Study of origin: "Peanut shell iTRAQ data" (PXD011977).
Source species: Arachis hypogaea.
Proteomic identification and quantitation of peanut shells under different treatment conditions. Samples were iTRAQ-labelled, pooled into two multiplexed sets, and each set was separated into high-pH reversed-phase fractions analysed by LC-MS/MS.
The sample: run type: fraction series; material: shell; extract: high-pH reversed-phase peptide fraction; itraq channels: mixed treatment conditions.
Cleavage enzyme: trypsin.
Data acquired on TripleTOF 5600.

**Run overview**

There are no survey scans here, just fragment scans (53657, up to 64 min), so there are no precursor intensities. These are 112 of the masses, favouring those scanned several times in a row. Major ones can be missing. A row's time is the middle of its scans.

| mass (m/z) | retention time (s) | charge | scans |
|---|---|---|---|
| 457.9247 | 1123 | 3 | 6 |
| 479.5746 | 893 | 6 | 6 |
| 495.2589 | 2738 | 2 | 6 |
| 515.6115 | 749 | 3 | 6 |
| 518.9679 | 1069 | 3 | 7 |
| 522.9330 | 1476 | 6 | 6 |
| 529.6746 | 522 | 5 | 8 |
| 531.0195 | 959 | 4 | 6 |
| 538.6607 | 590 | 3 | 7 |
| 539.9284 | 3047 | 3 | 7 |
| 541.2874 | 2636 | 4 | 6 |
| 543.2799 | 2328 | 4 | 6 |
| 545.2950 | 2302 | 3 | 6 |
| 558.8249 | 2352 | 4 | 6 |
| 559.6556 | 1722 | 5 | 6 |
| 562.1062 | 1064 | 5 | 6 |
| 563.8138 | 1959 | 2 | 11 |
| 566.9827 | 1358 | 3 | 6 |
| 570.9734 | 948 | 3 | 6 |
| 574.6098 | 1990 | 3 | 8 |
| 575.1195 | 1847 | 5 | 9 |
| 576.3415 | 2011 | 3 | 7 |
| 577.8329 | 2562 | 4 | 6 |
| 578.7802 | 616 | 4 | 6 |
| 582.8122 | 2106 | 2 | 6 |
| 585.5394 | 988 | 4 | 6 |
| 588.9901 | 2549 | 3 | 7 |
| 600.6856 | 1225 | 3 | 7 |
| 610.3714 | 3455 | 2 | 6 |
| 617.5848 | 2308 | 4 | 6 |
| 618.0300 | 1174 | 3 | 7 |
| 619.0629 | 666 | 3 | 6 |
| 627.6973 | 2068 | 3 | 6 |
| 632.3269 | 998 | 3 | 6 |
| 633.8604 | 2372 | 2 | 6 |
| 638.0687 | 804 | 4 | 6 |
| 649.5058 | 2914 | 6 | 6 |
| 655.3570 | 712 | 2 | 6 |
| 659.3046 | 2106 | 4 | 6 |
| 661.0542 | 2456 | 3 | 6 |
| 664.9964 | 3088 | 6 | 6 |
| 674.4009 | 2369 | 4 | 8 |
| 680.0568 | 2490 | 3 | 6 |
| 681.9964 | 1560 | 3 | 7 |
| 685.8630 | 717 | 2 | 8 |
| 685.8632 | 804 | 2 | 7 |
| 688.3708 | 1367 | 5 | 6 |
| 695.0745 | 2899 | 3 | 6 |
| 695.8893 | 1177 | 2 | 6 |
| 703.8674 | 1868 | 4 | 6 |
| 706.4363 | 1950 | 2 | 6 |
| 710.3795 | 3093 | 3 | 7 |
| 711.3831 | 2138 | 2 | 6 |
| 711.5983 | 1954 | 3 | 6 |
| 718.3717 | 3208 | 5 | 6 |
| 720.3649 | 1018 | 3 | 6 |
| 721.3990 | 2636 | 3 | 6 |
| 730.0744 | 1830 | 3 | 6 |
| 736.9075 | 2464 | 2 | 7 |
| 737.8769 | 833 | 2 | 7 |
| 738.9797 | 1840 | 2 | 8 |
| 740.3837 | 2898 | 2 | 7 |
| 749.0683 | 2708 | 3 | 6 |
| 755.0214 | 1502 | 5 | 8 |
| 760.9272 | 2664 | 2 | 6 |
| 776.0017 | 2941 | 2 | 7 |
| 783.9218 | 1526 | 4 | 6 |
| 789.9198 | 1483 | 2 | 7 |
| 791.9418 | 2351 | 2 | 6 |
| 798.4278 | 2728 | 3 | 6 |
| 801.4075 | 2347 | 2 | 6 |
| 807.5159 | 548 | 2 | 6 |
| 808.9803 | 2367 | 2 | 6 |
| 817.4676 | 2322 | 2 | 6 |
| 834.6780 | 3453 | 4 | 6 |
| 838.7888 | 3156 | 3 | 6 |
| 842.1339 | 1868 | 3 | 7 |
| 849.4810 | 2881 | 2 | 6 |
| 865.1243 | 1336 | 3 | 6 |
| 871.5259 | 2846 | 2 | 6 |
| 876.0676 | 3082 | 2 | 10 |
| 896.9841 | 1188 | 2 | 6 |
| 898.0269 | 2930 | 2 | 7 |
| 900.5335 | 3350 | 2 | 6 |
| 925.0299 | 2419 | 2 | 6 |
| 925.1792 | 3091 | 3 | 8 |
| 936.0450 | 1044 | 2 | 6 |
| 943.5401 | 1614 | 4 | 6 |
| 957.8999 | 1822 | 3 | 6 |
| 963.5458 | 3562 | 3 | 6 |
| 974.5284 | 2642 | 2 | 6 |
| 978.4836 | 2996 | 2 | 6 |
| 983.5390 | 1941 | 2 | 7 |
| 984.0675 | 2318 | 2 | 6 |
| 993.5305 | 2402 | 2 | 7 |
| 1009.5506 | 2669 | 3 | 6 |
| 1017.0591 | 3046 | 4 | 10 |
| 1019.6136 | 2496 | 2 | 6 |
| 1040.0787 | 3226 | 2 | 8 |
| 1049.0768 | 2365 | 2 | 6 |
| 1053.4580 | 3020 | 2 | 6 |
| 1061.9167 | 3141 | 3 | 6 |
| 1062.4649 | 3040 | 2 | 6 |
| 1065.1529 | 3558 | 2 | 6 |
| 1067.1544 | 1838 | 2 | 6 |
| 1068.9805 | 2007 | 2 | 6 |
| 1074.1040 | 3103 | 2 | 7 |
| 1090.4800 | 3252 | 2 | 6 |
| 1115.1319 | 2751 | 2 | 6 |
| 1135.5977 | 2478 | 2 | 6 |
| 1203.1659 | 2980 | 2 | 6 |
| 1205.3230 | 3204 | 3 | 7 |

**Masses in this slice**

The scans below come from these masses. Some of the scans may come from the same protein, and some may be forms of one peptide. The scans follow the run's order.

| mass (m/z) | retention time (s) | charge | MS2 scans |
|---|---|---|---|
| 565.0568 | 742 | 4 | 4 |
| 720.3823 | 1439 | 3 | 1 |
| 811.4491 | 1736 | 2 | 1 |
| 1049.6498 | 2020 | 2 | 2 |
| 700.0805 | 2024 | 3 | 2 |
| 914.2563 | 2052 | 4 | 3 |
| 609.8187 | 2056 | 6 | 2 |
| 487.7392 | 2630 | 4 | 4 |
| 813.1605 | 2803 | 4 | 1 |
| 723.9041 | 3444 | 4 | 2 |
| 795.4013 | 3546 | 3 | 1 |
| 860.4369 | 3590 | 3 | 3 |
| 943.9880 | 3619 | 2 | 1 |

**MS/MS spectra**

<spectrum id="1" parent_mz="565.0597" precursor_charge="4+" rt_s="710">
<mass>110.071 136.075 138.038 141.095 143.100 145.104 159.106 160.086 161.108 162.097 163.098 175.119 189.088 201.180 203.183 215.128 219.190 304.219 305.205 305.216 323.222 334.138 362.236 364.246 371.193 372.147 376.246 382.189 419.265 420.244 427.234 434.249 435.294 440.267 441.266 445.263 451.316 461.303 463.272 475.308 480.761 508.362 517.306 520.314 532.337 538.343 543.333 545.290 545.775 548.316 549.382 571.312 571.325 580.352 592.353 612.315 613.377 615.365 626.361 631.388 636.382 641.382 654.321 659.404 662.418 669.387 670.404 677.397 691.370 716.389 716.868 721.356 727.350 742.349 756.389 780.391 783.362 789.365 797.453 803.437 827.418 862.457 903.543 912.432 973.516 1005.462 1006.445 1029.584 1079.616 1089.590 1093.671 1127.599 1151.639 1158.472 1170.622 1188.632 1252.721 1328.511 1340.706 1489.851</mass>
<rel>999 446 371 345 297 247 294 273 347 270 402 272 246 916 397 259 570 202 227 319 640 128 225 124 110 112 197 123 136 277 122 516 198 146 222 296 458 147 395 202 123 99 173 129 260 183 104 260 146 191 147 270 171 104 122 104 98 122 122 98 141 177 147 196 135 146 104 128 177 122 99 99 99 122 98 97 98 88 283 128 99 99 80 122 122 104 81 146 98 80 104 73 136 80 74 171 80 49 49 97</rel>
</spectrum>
Possible peptides: no peptide assigned

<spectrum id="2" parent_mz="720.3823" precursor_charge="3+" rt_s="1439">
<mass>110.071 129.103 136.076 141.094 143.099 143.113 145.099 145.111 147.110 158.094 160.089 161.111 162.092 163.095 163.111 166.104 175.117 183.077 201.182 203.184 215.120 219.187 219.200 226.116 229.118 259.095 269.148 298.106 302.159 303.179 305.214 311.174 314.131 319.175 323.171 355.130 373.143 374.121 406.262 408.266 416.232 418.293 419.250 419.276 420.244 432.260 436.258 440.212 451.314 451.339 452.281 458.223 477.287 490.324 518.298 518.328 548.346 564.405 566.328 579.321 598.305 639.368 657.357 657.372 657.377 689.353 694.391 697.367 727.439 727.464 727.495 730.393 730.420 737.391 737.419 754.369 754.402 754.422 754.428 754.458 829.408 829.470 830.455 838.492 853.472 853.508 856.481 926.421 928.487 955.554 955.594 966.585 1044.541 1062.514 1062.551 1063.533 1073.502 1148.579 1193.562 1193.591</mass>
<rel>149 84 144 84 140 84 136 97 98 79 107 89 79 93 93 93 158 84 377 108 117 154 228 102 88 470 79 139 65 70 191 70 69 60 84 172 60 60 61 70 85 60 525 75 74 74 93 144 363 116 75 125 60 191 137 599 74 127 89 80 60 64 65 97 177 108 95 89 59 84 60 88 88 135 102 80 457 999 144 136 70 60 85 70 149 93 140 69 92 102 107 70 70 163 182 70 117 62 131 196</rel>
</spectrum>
Possible peptides:
  (itraq8)-NVPDTSSGMLVPPQISGR, probability 0.99
Source protein: Uncharacterized protein (Ahy_A08g040431, A0A445BZJ3)
Explained peaks: y7 = 754.422 | b2 = 518.328 | b1 = 419.250 | b9 = 1193.591 | a2 = 490.324 | tag ion = 305.214 | b8 = 1062.551 | y1 = 175.117 | y8 = 853.472 | y7-NH3 = 737.391 | y3 2+ = 160.089 | y6 = 657.372 | int PPQI = 436.258 | b4 = 730.393 | int PPQ = 323.171 | y1-NH3 = 158.094 | y4 = 432.260 | b8-H2O = 1044.541 | y9 = 966.585 | y6-H2O = 639.368 | y3 = 319.175

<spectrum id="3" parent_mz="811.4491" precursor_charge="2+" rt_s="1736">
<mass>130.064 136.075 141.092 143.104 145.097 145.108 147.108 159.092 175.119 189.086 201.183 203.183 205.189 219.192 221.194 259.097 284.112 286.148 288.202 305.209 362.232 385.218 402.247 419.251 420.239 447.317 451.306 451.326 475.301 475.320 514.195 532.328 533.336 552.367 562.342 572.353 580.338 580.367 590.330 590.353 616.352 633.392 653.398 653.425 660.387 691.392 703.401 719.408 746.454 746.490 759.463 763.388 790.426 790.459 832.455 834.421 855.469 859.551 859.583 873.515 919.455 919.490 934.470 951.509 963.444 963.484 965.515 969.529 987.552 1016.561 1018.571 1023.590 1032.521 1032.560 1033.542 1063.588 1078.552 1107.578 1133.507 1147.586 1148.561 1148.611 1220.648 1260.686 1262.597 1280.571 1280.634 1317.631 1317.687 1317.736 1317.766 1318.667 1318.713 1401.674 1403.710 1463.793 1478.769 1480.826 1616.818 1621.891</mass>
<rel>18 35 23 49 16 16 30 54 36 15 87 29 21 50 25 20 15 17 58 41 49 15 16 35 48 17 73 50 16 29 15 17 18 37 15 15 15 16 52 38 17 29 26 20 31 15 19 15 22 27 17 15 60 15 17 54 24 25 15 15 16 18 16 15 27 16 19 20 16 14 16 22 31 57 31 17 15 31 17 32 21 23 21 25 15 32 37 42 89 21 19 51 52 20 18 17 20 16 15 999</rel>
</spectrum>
Possible peptides:
  (itraq8)-GIDLESMGIVQR, probability 0.99
Source protein: SEC7 domain-containing protein (Ahy_B04g068880, A0A444ZAW5)
Explained peaks: precursor = 1621.891 | y7 = 790.426 | y9 = 1032.560 | b1 = 362.232 | b3 = 590.353 | y1 = 175.119 | y10 = 1147.586 | b7-H2O = 1032.521 | b8 = 1107.578 | b2 = 475.320 | y11 = 1260.686 | b9 = 1220.648 | y6 = 703.401 | b6 = 919.490 | b5 = 832.455 | y2-NH3 = 286.148 | a2 = 447.317 | y8 = 919.455 | y3 = 402.247 | a3 = 562.342 | y3-NH3 = 385.218 | y5 = 572.353

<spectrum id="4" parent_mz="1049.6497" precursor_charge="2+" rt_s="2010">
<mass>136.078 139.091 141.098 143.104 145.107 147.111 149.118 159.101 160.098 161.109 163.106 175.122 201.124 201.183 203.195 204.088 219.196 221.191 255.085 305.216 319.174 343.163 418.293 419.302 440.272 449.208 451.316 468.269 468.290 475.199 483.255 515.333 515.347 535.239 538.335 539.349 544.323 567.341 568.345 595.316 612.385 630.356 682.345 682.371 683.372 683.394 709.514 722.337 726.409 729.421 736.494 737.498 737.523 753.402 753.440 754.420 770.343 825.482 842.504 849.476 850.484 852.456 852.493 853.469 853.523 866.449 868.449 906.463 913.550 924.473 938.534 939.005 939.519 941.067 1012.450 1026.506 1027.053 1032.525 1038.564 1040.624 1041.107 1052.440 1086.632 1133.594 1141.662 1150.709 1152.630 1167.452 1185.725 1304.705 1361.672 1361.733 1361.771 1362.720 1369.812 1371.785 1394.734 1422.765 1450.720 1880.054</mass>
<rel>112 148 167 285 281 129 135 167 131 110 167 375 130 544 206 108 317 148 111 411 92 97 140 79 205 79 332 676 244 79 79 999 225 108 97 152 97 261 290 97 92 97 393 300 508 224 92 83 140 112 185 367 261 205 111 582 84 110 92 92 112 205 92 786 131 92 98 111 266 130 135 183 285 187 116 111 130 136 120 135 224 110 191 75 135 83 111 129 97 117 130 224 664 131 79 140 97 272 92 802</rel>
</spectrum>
Possible peptides:
  (itraq8)-K(itraq8)GYEVAIVDNLIR, probability 0.99
Source protein: UDP-sulfoquinovose synthase (SQD1, H9L6X4)
Explained peaks: y4 = 515.333 | y1 = 175.122 | y8 = 913.550 | b1 = 737.523 | y12 = 1361.733 | precursor-NH3 2+ = 1041.107 | b4 = 1086.632 | y10 = 1141.662 | precursor-H2O 2+ = 1040.624 | y11 = 1304.705 | Imm-Y = 136.078 | y6 = 729.421 | y7-NH3 = 825.482 | b5 = 1185.725 | y5 = 630.356 | a1 = 709.514 | b10 2+ = 849.476 | y7 = 842.504 | b7 = 1369.812

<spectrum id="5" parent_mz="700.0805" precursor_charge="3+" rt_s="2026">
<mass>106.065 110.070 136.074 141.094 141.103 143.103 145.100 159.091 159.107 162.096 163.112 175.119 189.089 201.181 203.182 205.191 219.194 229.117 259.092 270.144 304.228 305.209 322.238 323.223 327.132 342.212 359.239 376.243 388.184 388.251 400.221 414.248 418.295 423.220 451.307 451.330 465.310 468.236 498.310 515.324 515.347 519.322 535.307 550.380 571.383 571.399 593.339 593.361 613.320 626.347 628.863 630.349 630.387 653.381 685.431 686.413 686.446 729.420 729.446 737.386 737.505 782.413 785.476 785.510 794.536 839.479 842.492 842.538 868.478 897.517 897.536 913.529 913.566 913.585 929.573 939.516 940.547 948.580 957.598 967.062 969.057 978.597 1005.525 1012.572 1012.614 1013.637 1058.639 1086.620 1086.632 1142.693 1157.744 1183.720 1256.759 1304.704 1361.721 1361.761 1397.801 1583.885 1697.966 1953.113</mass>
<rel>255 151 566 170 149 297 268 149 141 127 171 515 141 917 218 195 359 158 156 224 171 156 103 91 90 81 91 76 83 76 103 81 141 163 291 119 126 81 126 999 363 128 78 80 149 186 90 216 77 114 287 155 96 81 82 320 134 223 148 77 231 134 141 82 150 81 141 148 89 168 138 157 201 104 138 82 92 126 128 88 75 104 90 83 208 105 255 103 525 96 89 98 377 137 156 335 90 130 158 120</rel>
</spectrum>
The same neutral mass as scan 4, in a different charge state and at about the same time. The peaks in common include scan 4's b4, y1, y4, y5, y6, y11 and y12.
Possible peptides:
  (itraq8)-K(itraq8)GYEVAIVDNLIR, probability 0.99
Source protein: UDP-sulfoquinovose synthase (SQD1, H9L6X4)
Explained peaks: y4 = 515.324 | Imm-Y = 136.074 | b4 = 1086.632 | y1 = 175.119 | b6 = 1256.759 | y12 = 1361.761 | a4 = 1058.639 | b1 = 737.505 | y6 = 729.420 | b5 2+ = 593.361 | y9 = 1012.614 | b11-NH3 2+ = 897.517 | b10 = 1697.966 | y8 = 913.529 | y5 = 630.349 | b2 = 794.536 | y11 = 1304.704 | b3 = 957.598 | y4-NH3 = 498.310 | b7 2+ = 685.431 | b4-NH3 2+ = 535.307 | y5-NH3 = 613.320

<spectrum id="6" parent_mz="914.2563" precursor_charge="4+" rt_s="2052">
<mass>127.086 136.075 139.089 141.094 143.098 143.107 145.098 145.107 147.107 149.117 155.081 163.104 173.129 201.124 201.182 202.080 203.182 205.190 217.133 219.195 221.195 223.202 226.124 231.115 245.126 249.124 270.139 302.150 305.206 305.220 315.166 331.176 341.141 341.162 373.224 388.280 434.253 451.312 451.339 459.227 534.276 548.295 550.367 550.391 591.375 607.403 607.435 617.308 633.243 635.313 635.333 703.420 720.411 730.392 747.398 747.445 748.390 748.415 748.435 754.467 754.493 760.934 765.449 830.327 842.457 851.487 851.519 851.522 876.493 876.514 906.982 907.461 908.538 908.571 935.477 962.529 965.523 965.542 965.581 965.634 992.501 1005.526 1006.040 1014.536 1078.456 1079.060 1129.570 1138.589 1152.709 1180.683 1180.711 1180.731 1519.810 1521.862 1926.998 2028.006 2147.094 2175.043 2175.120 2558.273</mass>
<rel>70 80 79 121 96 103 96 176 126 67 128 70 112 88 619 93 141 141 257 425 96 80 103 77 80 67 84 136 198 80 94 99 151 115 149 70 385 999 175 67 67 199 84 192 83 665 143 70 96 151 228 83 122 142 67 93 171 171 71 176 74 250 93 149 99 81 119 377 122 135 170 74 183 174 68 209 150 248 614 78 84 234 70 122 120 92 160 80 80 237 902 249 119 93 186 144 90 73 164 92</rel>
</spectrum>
Possible peptides:
  (itraq8)-ENSLK(itraq8)PQDYEGGTFTVSNLGGPFGVK(itraq8), probability 0.99
Source protein: Acetyltransferase component of pyruvate dehydrogenase complex (Ahy_B09g095838, A0A444XGN0)
Explained peaks: y1 = 451.312 | b5 = 1180.711 | y3 = 607.403 | y7 = 965.581 | b1 = 434.253 | y5 = 851.522 | int PF-CO = 217.133 | b8 2+ = 760.934 | b13-H2O 2+ = 1005.526 | b3 = 635.333 | b2 = 548.295 | y2 = 550.391 | b12 = 1926.998 | y6 = 908.538 | y4 = 754.467 | b4 = 748.415 | b10 2+ = 906.982 | b14 = 2175.120 | b15-H2O 2+ = 1129.570 | b4-H2O = 730.392 | int GPF = 302.150 | int GP = 155.081 | b13 2+ = 1014.536 | int SL-CO = 173.129 | b9 2+ = 842.457 | int NSL = 315.166 | int NS = 202.080 | b14-H2O 2+ = 1079.060 | b18-H2O = 2558.273 | int SL = 201.124 | b7 2+ = 703.420 | int PF = 245.126 | Imm-Y = 136.075 | b15 2+ = 1138.589 | int TF-H2O = 231.115 | int GP-CO = 127.086 | b3-H2O = 617.308 | b11 2+ = 935.477 | int TF = 249.124

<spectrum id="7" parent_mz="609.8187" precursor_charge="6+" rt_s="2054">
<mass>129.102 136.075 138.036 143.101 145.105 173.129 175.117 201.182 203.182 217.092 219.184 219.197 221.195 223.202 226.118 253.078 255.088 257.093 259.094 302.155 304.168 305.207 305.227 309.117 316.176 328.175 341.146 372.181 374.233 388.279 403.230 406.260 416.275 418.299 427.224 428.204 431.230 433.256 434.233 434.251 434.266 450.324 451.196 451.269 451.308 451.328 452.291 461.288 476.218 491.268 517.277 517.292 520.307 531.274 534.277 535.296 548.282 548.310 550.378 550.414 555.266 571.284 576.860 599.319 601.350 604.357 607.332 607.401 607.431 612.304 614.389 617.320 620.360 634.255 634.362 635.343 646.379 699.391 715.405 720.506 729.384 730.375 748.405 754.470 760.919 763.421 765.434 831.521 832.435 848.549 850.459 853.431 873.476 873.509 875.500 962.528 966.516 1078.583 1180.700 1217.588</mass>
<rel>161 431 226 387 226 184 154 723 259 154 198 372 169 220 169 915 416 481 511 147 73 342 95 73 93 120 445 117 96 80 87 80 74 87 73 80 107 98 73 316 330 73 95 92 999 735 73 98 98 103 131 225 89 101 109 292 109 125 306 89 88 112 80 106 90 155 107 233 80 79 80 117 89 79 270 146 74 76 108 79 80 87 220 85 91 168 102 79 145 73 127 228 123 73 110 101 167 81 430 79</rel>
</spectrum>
The same neutral mass as scan 6, at another charge and at about the same time. Recurring here: that scan's b1, b4, b5, b8 2+, y1, y2, y3 and y4.
Possible peptides:
  (itraq8)-ENSLK(itraq8)PQDYEGGTFTVSNLGGPFGVK(itraq8), probability 0.90
Source protein: Acetyltransferase component of pyruvate dehydrogenase complex (Ahy_B09g095838, A0A444XGN0)
Explained peaks: y1 = 451.308 | Imm-Y = 136.075 | b5 = 1180.700 | tag ion = 305.207 | b1 = 434.251 | y2 = 550.378 | y3 = 607.401 | b4 = 748.405 | b3-H2O = 617.320 | a3 = 607.332 | b2-NH3 = 531.274 | b8 2+ = 760.919 | y4 = 754.470 | a1 = 406.260

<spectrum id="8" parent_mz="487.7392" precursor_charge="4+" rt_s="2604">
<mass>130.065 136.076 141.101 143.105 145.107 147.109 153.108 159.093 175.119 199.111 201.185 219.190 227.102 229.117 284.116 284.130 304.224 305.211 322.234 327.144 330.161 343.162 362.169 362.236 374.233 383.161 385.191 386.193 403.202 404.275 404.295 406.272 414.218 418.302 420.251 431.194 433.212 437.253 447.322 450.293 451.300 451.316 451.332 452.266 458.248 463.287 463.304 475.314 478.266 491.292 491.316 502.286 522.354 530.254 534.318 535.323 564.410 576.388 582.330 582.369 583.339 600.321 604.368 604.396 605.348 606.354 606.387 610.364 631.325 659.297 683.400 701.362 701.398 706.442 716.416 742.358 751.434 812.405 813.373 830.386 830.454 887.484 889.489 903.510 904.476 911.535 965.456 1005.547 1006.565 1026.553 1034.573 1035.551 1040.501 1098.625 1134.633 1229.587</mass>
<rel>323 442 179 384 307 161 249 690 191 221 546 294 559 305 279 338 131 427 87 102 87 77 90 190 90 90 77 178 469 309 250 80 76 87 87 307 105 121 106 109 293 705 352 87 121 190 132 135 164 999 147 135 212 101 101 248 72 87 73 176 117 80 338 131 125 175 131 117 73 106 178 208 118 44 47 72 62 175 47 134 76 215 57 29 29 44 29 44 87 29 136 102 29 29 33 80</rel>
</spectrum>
Possible peptides: no confident match

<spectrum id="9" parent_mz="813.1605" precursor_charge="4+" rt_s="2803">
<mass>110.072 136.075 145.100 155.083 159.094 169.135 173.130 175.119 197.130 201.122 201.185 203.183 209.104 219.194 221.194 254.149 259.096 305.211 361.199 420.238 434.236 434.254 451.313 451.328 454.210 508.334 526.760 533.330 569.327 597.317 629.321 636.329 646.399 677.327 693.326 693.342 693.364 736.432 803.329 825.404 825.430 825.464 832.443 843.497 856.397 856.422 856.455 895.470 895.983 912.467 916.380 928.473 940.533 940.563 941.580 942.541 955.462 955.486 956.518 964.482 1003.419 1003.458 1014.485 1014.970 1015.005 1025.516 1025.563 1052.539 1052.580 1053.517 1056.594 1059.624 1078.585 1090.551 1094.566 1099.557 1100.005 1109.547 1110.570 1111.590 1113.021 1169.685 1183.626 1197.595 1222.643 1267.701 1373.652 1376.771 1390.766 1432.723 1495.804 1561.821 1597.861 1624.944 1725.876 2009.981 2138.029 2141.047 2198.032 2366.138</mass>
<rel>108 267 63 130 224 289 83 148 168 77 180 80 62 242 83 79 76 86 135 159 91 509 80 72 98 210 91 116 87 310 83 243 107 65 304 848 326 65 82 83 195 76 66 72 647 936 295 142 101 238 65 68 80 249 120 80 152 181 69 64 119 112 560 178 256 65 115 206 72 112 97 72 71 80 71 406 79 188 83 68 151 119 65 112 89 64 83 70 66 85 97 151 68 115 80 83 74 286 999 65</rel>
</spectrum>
Possible peptides:
  (itraq8)-EYLDSISLTDREEGDLGPVYGFQWR, probability 0.99
Source protein: Bifunctional dihydrofolate reductase-thymidylate synthase (Ahy_B03g068074, A0A445A8S9)
Explained peaks: y6 = 856.422 | y5 = 693.342 | b15 2+ = 1014.485 | b1 = 434.254 | b17 2+ = 1099.557 | b2 = 597.317 | int PV-CO = 169.135 | b16 = 2141.047 | Imm-Y = 136.075 | y4 = 636.329 | b5 = 912.467 | Imm-W = 159.094 | y8 = 1052.539 | b4 = 825.430 | y9 = 1109.547 | y7 = 955.486 | int PV = 197.130 | y19 2+ = 1113.021 | y1 = 175.119 | y2 = 361.199 | int GP = 155.083 | b6 = 1025.563 | b19 2+ = 1197.595 | y8 2+ = 526.760 | y10 = 1222.643 | a2 = 569.327 | tag ion = 305.211 | b15-H2O = 2009.981 | int SI-CO = 173.130 | b17-H2O 2+ = 1090.551 | int GPV = 254.149 | int SI = 201.122 | y18 = 2138.029 | b7-H2O = 1094.566 | b13 2+ = 928.473 | b11 = 1597.861

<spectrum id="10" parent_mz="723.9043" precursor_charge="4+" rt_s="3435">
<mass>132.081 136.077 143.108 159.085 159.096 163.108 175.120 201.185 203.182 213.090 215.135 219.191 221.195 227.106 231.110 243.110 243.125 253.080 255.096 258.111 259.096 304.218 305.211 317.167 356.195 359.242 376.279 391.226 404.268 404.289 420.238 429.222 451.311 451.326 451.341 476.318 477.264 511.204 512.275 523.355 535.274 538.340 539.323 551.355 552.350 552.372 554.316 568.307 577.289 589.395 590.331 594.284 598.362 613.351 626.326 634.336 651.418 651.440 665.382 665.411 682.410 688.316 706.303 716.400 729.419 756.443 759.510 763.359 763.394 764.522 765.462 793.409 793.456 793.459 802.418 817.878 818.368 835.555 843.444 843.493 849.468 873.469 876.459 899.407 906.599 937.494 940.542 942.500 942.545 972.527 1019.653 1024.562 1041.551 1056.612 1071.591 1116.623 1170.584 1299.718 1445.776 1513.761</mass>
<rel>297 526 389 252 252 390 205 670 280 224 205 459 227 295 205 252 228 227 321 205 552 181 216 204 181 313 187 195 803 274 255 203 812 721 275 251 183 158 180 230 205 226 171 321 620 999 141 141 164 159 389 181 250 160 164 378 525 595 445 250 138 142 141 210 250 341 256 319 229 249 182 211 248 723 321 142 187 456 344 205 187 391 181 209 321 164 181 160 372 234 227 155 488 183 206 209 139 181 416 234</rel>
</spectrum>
Possible peptides:
  (itraq8)-VFNQFTEQFSVNQLAALVTK(itraq8), probability 0.99
Source protein: UDP-sulfoquinovose synthase (SQD1, H9L6X4)
Explained peaks: y2 = 552.372 | y1 = 451.311 | y3 = 651.440 | b6 = 1041.551 | y5 = 835.555 | b3 = 665.382 | b2 = 551.355 | y6 = 906.599 | b1 = 404.289 | y4 = 764.522 | b4 = 793.456 | a2 = 523.355 | a4 = 765.462 | b5 = 940.542 | b6-NH3 = 1024.562

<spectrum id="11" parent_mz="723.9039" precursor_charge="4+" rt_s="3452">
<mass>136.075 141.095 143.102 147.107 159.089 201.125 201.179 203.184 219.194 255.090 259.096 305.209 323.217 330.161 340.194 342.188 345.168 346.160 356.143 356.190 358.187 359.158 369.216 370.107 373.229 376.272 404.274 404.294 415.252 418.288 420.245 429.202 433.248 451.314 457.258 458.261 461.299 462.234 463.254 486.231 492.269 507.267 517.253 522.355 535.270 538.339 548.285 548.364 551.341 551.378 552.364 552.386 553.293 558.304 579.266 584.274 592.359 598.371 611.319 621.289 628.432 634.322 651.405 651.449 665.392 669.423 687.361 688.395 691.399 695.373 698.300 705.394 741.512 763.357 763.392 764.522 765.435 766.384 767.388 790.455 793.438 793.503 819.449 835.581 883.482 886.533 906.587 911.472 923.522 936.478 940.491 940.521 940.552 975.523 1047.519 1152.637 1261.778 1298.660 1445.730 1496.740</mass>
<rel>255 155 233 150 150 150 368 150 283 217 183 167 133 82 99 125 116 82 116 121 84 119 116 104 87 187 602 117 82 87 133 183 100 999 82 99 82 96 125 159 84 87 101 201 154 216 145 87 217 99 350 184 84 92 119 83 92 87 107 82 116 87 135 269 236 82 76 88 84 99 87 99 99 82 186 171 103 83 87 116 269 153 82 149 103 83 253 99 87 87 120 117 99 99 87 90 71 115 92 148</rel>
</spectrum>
Same precursor as scan 10 and at about the same time. Recurring here: that scan's b3, b4, b5, y1, y2, y4 and y6.
Possible peptides:
  (itraq8)-VFNQFTEQFSVNQLAALVTK(itraq8), probability 0.99
Source protein: UDP-sulfoquinovose synthase (SQD1, H9L6X4)
Explained peaks: y1 = 451.314 | b1 = 404.274 | y2 = 552.364 | b4 = 793.438 | y6 = 906.587 | b3 = 665.392 | b2 = 551.341 | y4 = 764.522 | tag ion = 305.209 | int NQL = 356.190 | b5 = 940.521 | b8 = 1298.660 | int QFSV = 462.234 | b9 = 1445.730 | y5 2+ = 418.288 | y9 = 1261.778

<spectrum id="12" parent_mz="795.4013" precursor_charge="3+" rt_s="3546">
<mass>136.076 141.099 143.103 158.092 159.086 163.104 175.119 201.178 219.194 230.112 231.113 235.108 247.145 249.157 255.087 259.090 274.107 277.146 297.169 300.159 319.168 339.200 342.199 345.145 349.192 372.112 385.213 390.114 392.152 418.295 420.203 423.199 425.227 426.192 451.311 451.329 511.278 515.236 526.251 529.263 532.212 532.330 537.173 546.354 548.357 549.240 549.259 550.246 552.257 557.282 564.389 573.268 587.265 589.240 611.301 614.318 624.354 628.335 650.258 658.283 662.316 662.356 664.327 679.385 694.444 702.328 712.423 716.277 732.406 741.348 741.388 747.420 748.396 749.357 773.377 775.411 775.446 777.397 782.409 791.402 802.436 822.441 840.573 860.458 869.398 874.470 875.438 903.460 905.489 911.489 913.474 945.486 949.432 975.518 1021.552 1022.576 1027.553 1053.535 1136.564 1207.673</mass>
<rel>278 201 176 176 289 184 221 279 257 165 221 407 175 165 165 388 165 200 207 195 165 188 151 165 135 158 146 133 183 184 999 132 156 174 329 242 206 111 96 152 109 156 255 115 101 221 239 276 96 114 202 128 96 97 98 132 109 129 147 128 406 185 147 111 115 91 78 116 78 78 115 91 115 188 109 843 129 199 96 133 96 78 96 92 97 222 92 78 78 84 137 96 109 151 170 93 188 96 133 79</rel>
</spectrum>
Possible peptides:
  VSQELAYLASDADFVILEGMGR, probability 0.99
Source protein: Damage-control phosphatase ARMT1-like metal-binding domain-containing protein (Ahy_B05g074163, A0A444YYF0)
Explained peaks: y4 = 420.203 | y7 = 775.411 | Imm-Y = 136.076 | y8 = 874.470 | y1 = 175.119 | y5 = 549.240 | y9 2+ = 511.278 | y1-NH3 = 158.092 | b4-H2O = 426.192 | y9 = 1021.552 | b9 = 975.518 | b7 = 791.402 | y10 = 1136.564 | b6 = 628.335 | b5 = 557.282 | b7-H2O = 773.377 | y5-NH3 = 532.212 | b6-NH3 = 611.301

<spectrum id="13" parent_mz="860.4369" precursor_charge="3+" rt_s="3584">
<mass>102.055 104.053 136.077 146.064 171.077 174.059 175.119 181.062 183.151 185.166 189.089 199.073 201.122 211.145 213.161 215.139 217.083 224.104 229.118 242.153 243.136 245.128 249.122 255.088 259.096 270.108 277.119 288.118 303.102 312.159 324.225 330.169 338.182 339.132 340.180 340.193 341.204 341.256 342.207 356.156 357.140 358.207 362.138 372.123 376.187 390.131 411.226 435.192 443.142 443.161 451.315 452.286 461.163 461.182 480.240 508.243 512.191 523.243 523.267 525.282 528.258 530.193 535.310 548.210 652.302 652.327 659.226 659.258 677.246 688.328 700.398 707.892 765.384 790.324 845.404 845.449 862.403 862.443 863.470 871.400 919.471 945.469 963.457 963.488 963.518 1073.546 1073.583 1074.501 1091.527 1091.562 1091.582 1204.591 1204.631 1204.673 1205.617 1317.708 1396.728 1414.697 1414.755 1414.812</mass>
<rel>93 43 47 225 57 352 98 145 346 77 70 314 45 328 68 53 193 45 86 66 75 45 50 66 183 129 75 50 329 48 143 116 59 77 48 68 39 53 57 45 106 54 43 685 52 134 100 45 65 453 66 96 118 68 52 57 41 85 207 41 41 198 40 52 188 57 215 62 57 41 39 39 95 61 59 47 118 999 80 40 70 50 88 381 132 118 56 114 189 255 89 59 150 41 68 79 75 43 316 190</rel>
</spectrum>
Possible peptides:
  (ac)-MESASELVEFPLLQTPIEANYR, probability 0.99
Source protein: Damage-control phosphatase ARMT1-like metal-binding domain-containing protein (Ahy_B05g074163, A0A444YYF0)
Explained peaks: y7 = 862.443 | b3-H2O = 372.123 | b4-H2O = 443.161 | y8 = 963.488 | b1 = 174.059 | int PL-CO = 183.151 | b2 = 303.102 | int PL = 211.145 | y12 = 1414.755 | int ES-H2O = 199.073 | y9 = 1091.562 | a1 = 146.064 | b6-H2O = 659.226 | y4 = 523.267 | b5-H2O = 530.193 | int ES = 217.083 | y5 = 652.302 | y10 = 1204.631 | int PLL = 324.225 | b3 = 390.131 | int ESA-H2O = 270.108 | y9-H2O = 1073.546 | b4 = 461.163 | y9-NH3 = 1074.501 | int PIEA = 411.226 | y1 = 175.119 | int PLLQ = 452.286 | y6 = 765.384 | Imm-E = 102.055 | int VE = 229.118 | y11 = 1317.708 | int LV-CO = 185.166 | int EF = 277.119 | int EL = 243.136 | int ES-CO = 189.089 | int LV = 213.161 | b7 = 790.324 | y7-NH3 = 845.404 | y2 = 338.182 | b6 = 677.246 | int EL-CO = 215.139 | int VEF = 376.187 | b5 = 548.210 | y8-H2O = 945.469 | int ESA = 288.118 | int EF-CO = 249.122 | Imm-Y = 136.077 | int FP = 245.128 | int VE-CO = 201.122 | y3-NH3 = 435.192 | Imm-M = 104.053 | a3 = 362.138 | int PIEANY = 688.328 | b8-H2O = 871.400 | y12 2+ = 707.892

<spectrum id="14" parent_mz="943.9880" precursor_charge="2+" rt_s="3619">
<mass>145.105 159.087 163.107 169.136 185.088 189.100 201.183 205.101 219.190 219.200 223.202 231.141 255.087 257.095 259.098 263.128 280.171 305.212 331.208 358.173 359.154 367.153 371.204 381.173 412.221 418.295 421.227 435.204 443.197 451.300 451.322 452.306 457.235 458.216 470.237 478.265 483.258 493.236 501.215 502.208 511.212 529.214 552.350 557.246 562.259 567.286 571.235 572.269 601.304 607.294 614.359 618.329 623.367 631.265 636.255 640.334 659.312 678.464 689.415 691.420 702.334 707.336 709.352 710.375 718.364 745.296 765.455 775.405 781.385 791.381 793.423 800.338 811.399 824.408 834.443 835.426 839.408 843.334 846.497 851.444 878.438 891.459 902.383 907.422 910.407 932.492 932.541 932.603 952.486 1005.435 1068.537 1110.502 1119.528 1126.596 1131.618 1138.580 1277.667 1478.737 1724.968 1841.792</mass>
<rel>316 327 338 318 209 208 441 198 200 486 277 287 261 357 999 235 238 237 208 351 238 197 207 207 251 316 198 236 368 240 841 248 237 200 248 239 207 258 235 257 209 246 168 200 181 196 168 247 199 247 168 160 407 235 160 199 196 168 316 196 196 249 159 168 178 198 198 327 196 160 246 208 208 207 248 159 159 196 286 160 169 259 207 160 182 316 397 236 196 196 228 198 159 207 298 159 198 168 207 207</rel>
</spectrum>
Possible peptides: unassigned

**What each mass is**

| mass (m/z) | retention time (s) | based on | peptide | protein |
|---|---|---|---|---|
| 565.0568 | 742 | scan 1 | unassigned | - |
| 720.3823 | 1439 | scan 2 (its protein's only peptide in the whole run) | (itraq8)-NVPDTSSGMLVPPQISGR | Uncharacterized protein (A0A445BZJ3) (rests on one peptide) |
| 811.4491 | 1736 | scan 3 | (itraq8)-GIDLESMGIVQR | SEC7 domain-containing protein (A0A444ZAW5) |
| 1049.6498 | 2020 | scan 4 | (itraq8)-K(itraq8)GYEVAIVDNLIR | SQD1 |
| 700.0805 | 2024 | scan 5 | (itraq8)-K(itraq8)GYEVAIVDNLIR | SQD1 |
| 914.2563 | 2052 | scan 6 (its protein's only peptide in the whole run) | (itraq8)-ENSLK(itraq8)PQDYEGGTFTVSNLGGPFGVK(itraq8) | Acetyltransferase component of pyruvate dehydrogenase complex (A0A444XGN0) (rests on one peptide) |
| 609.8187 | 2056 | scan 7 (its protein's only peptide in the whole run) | (itraq8)-ENSLK(itraq8)PQDYEGGTFTVSNLGGPFGVK(itraq8) | Acetyltransferase component of pyruvate dehydrogenase complex (A0A444XGN0) (rests on one peptide) |
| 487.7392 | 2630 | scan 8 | unassigned | - |
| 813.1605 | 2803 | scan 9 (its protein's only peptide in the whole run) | (itraq8)-EYLDSISLTDREEGDLGPVYGFQWR | Bifunctional dihydrofolate reductase-thymidylate synthase (A0A445A8S9) (rests on one peptide) |
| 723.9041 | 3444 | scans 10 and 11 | (itraq8)-VFNQFTEQFSVNQLAALVTK(itraq8) | SQD1 |
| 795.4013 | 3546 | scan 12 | VSQELAYLASDADFVILEGMGR | Damage-control phosphatase ARMT1-like metal-binding domain-containing protein (A0A444YYF0) |
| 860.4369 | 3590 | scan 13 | (ac)-MESASELVEFPLLQTPIEANYR | Damage-control phosphatase ARMT1-like metal-binding domain-containing protein (A0A444YYF0) |
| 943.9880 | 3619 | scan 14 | unassigned | - |

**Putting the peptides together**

- Scans 4, 5, 10 and 11: 2 peptides of UDP-sulfoquinovose synthase (SQD1, H9L6X4). These scans cover residues 106-118 and 372-391 of its 476 residues.
- Scans 12 and 13: 2 peptides of Damage-control phosphatase ARMT1-like metal-binding domain-containing protein (Ahy_B05g074163, A0A444YYF0). These scans cover residues 1-22 and 324-345 of its 391 residues.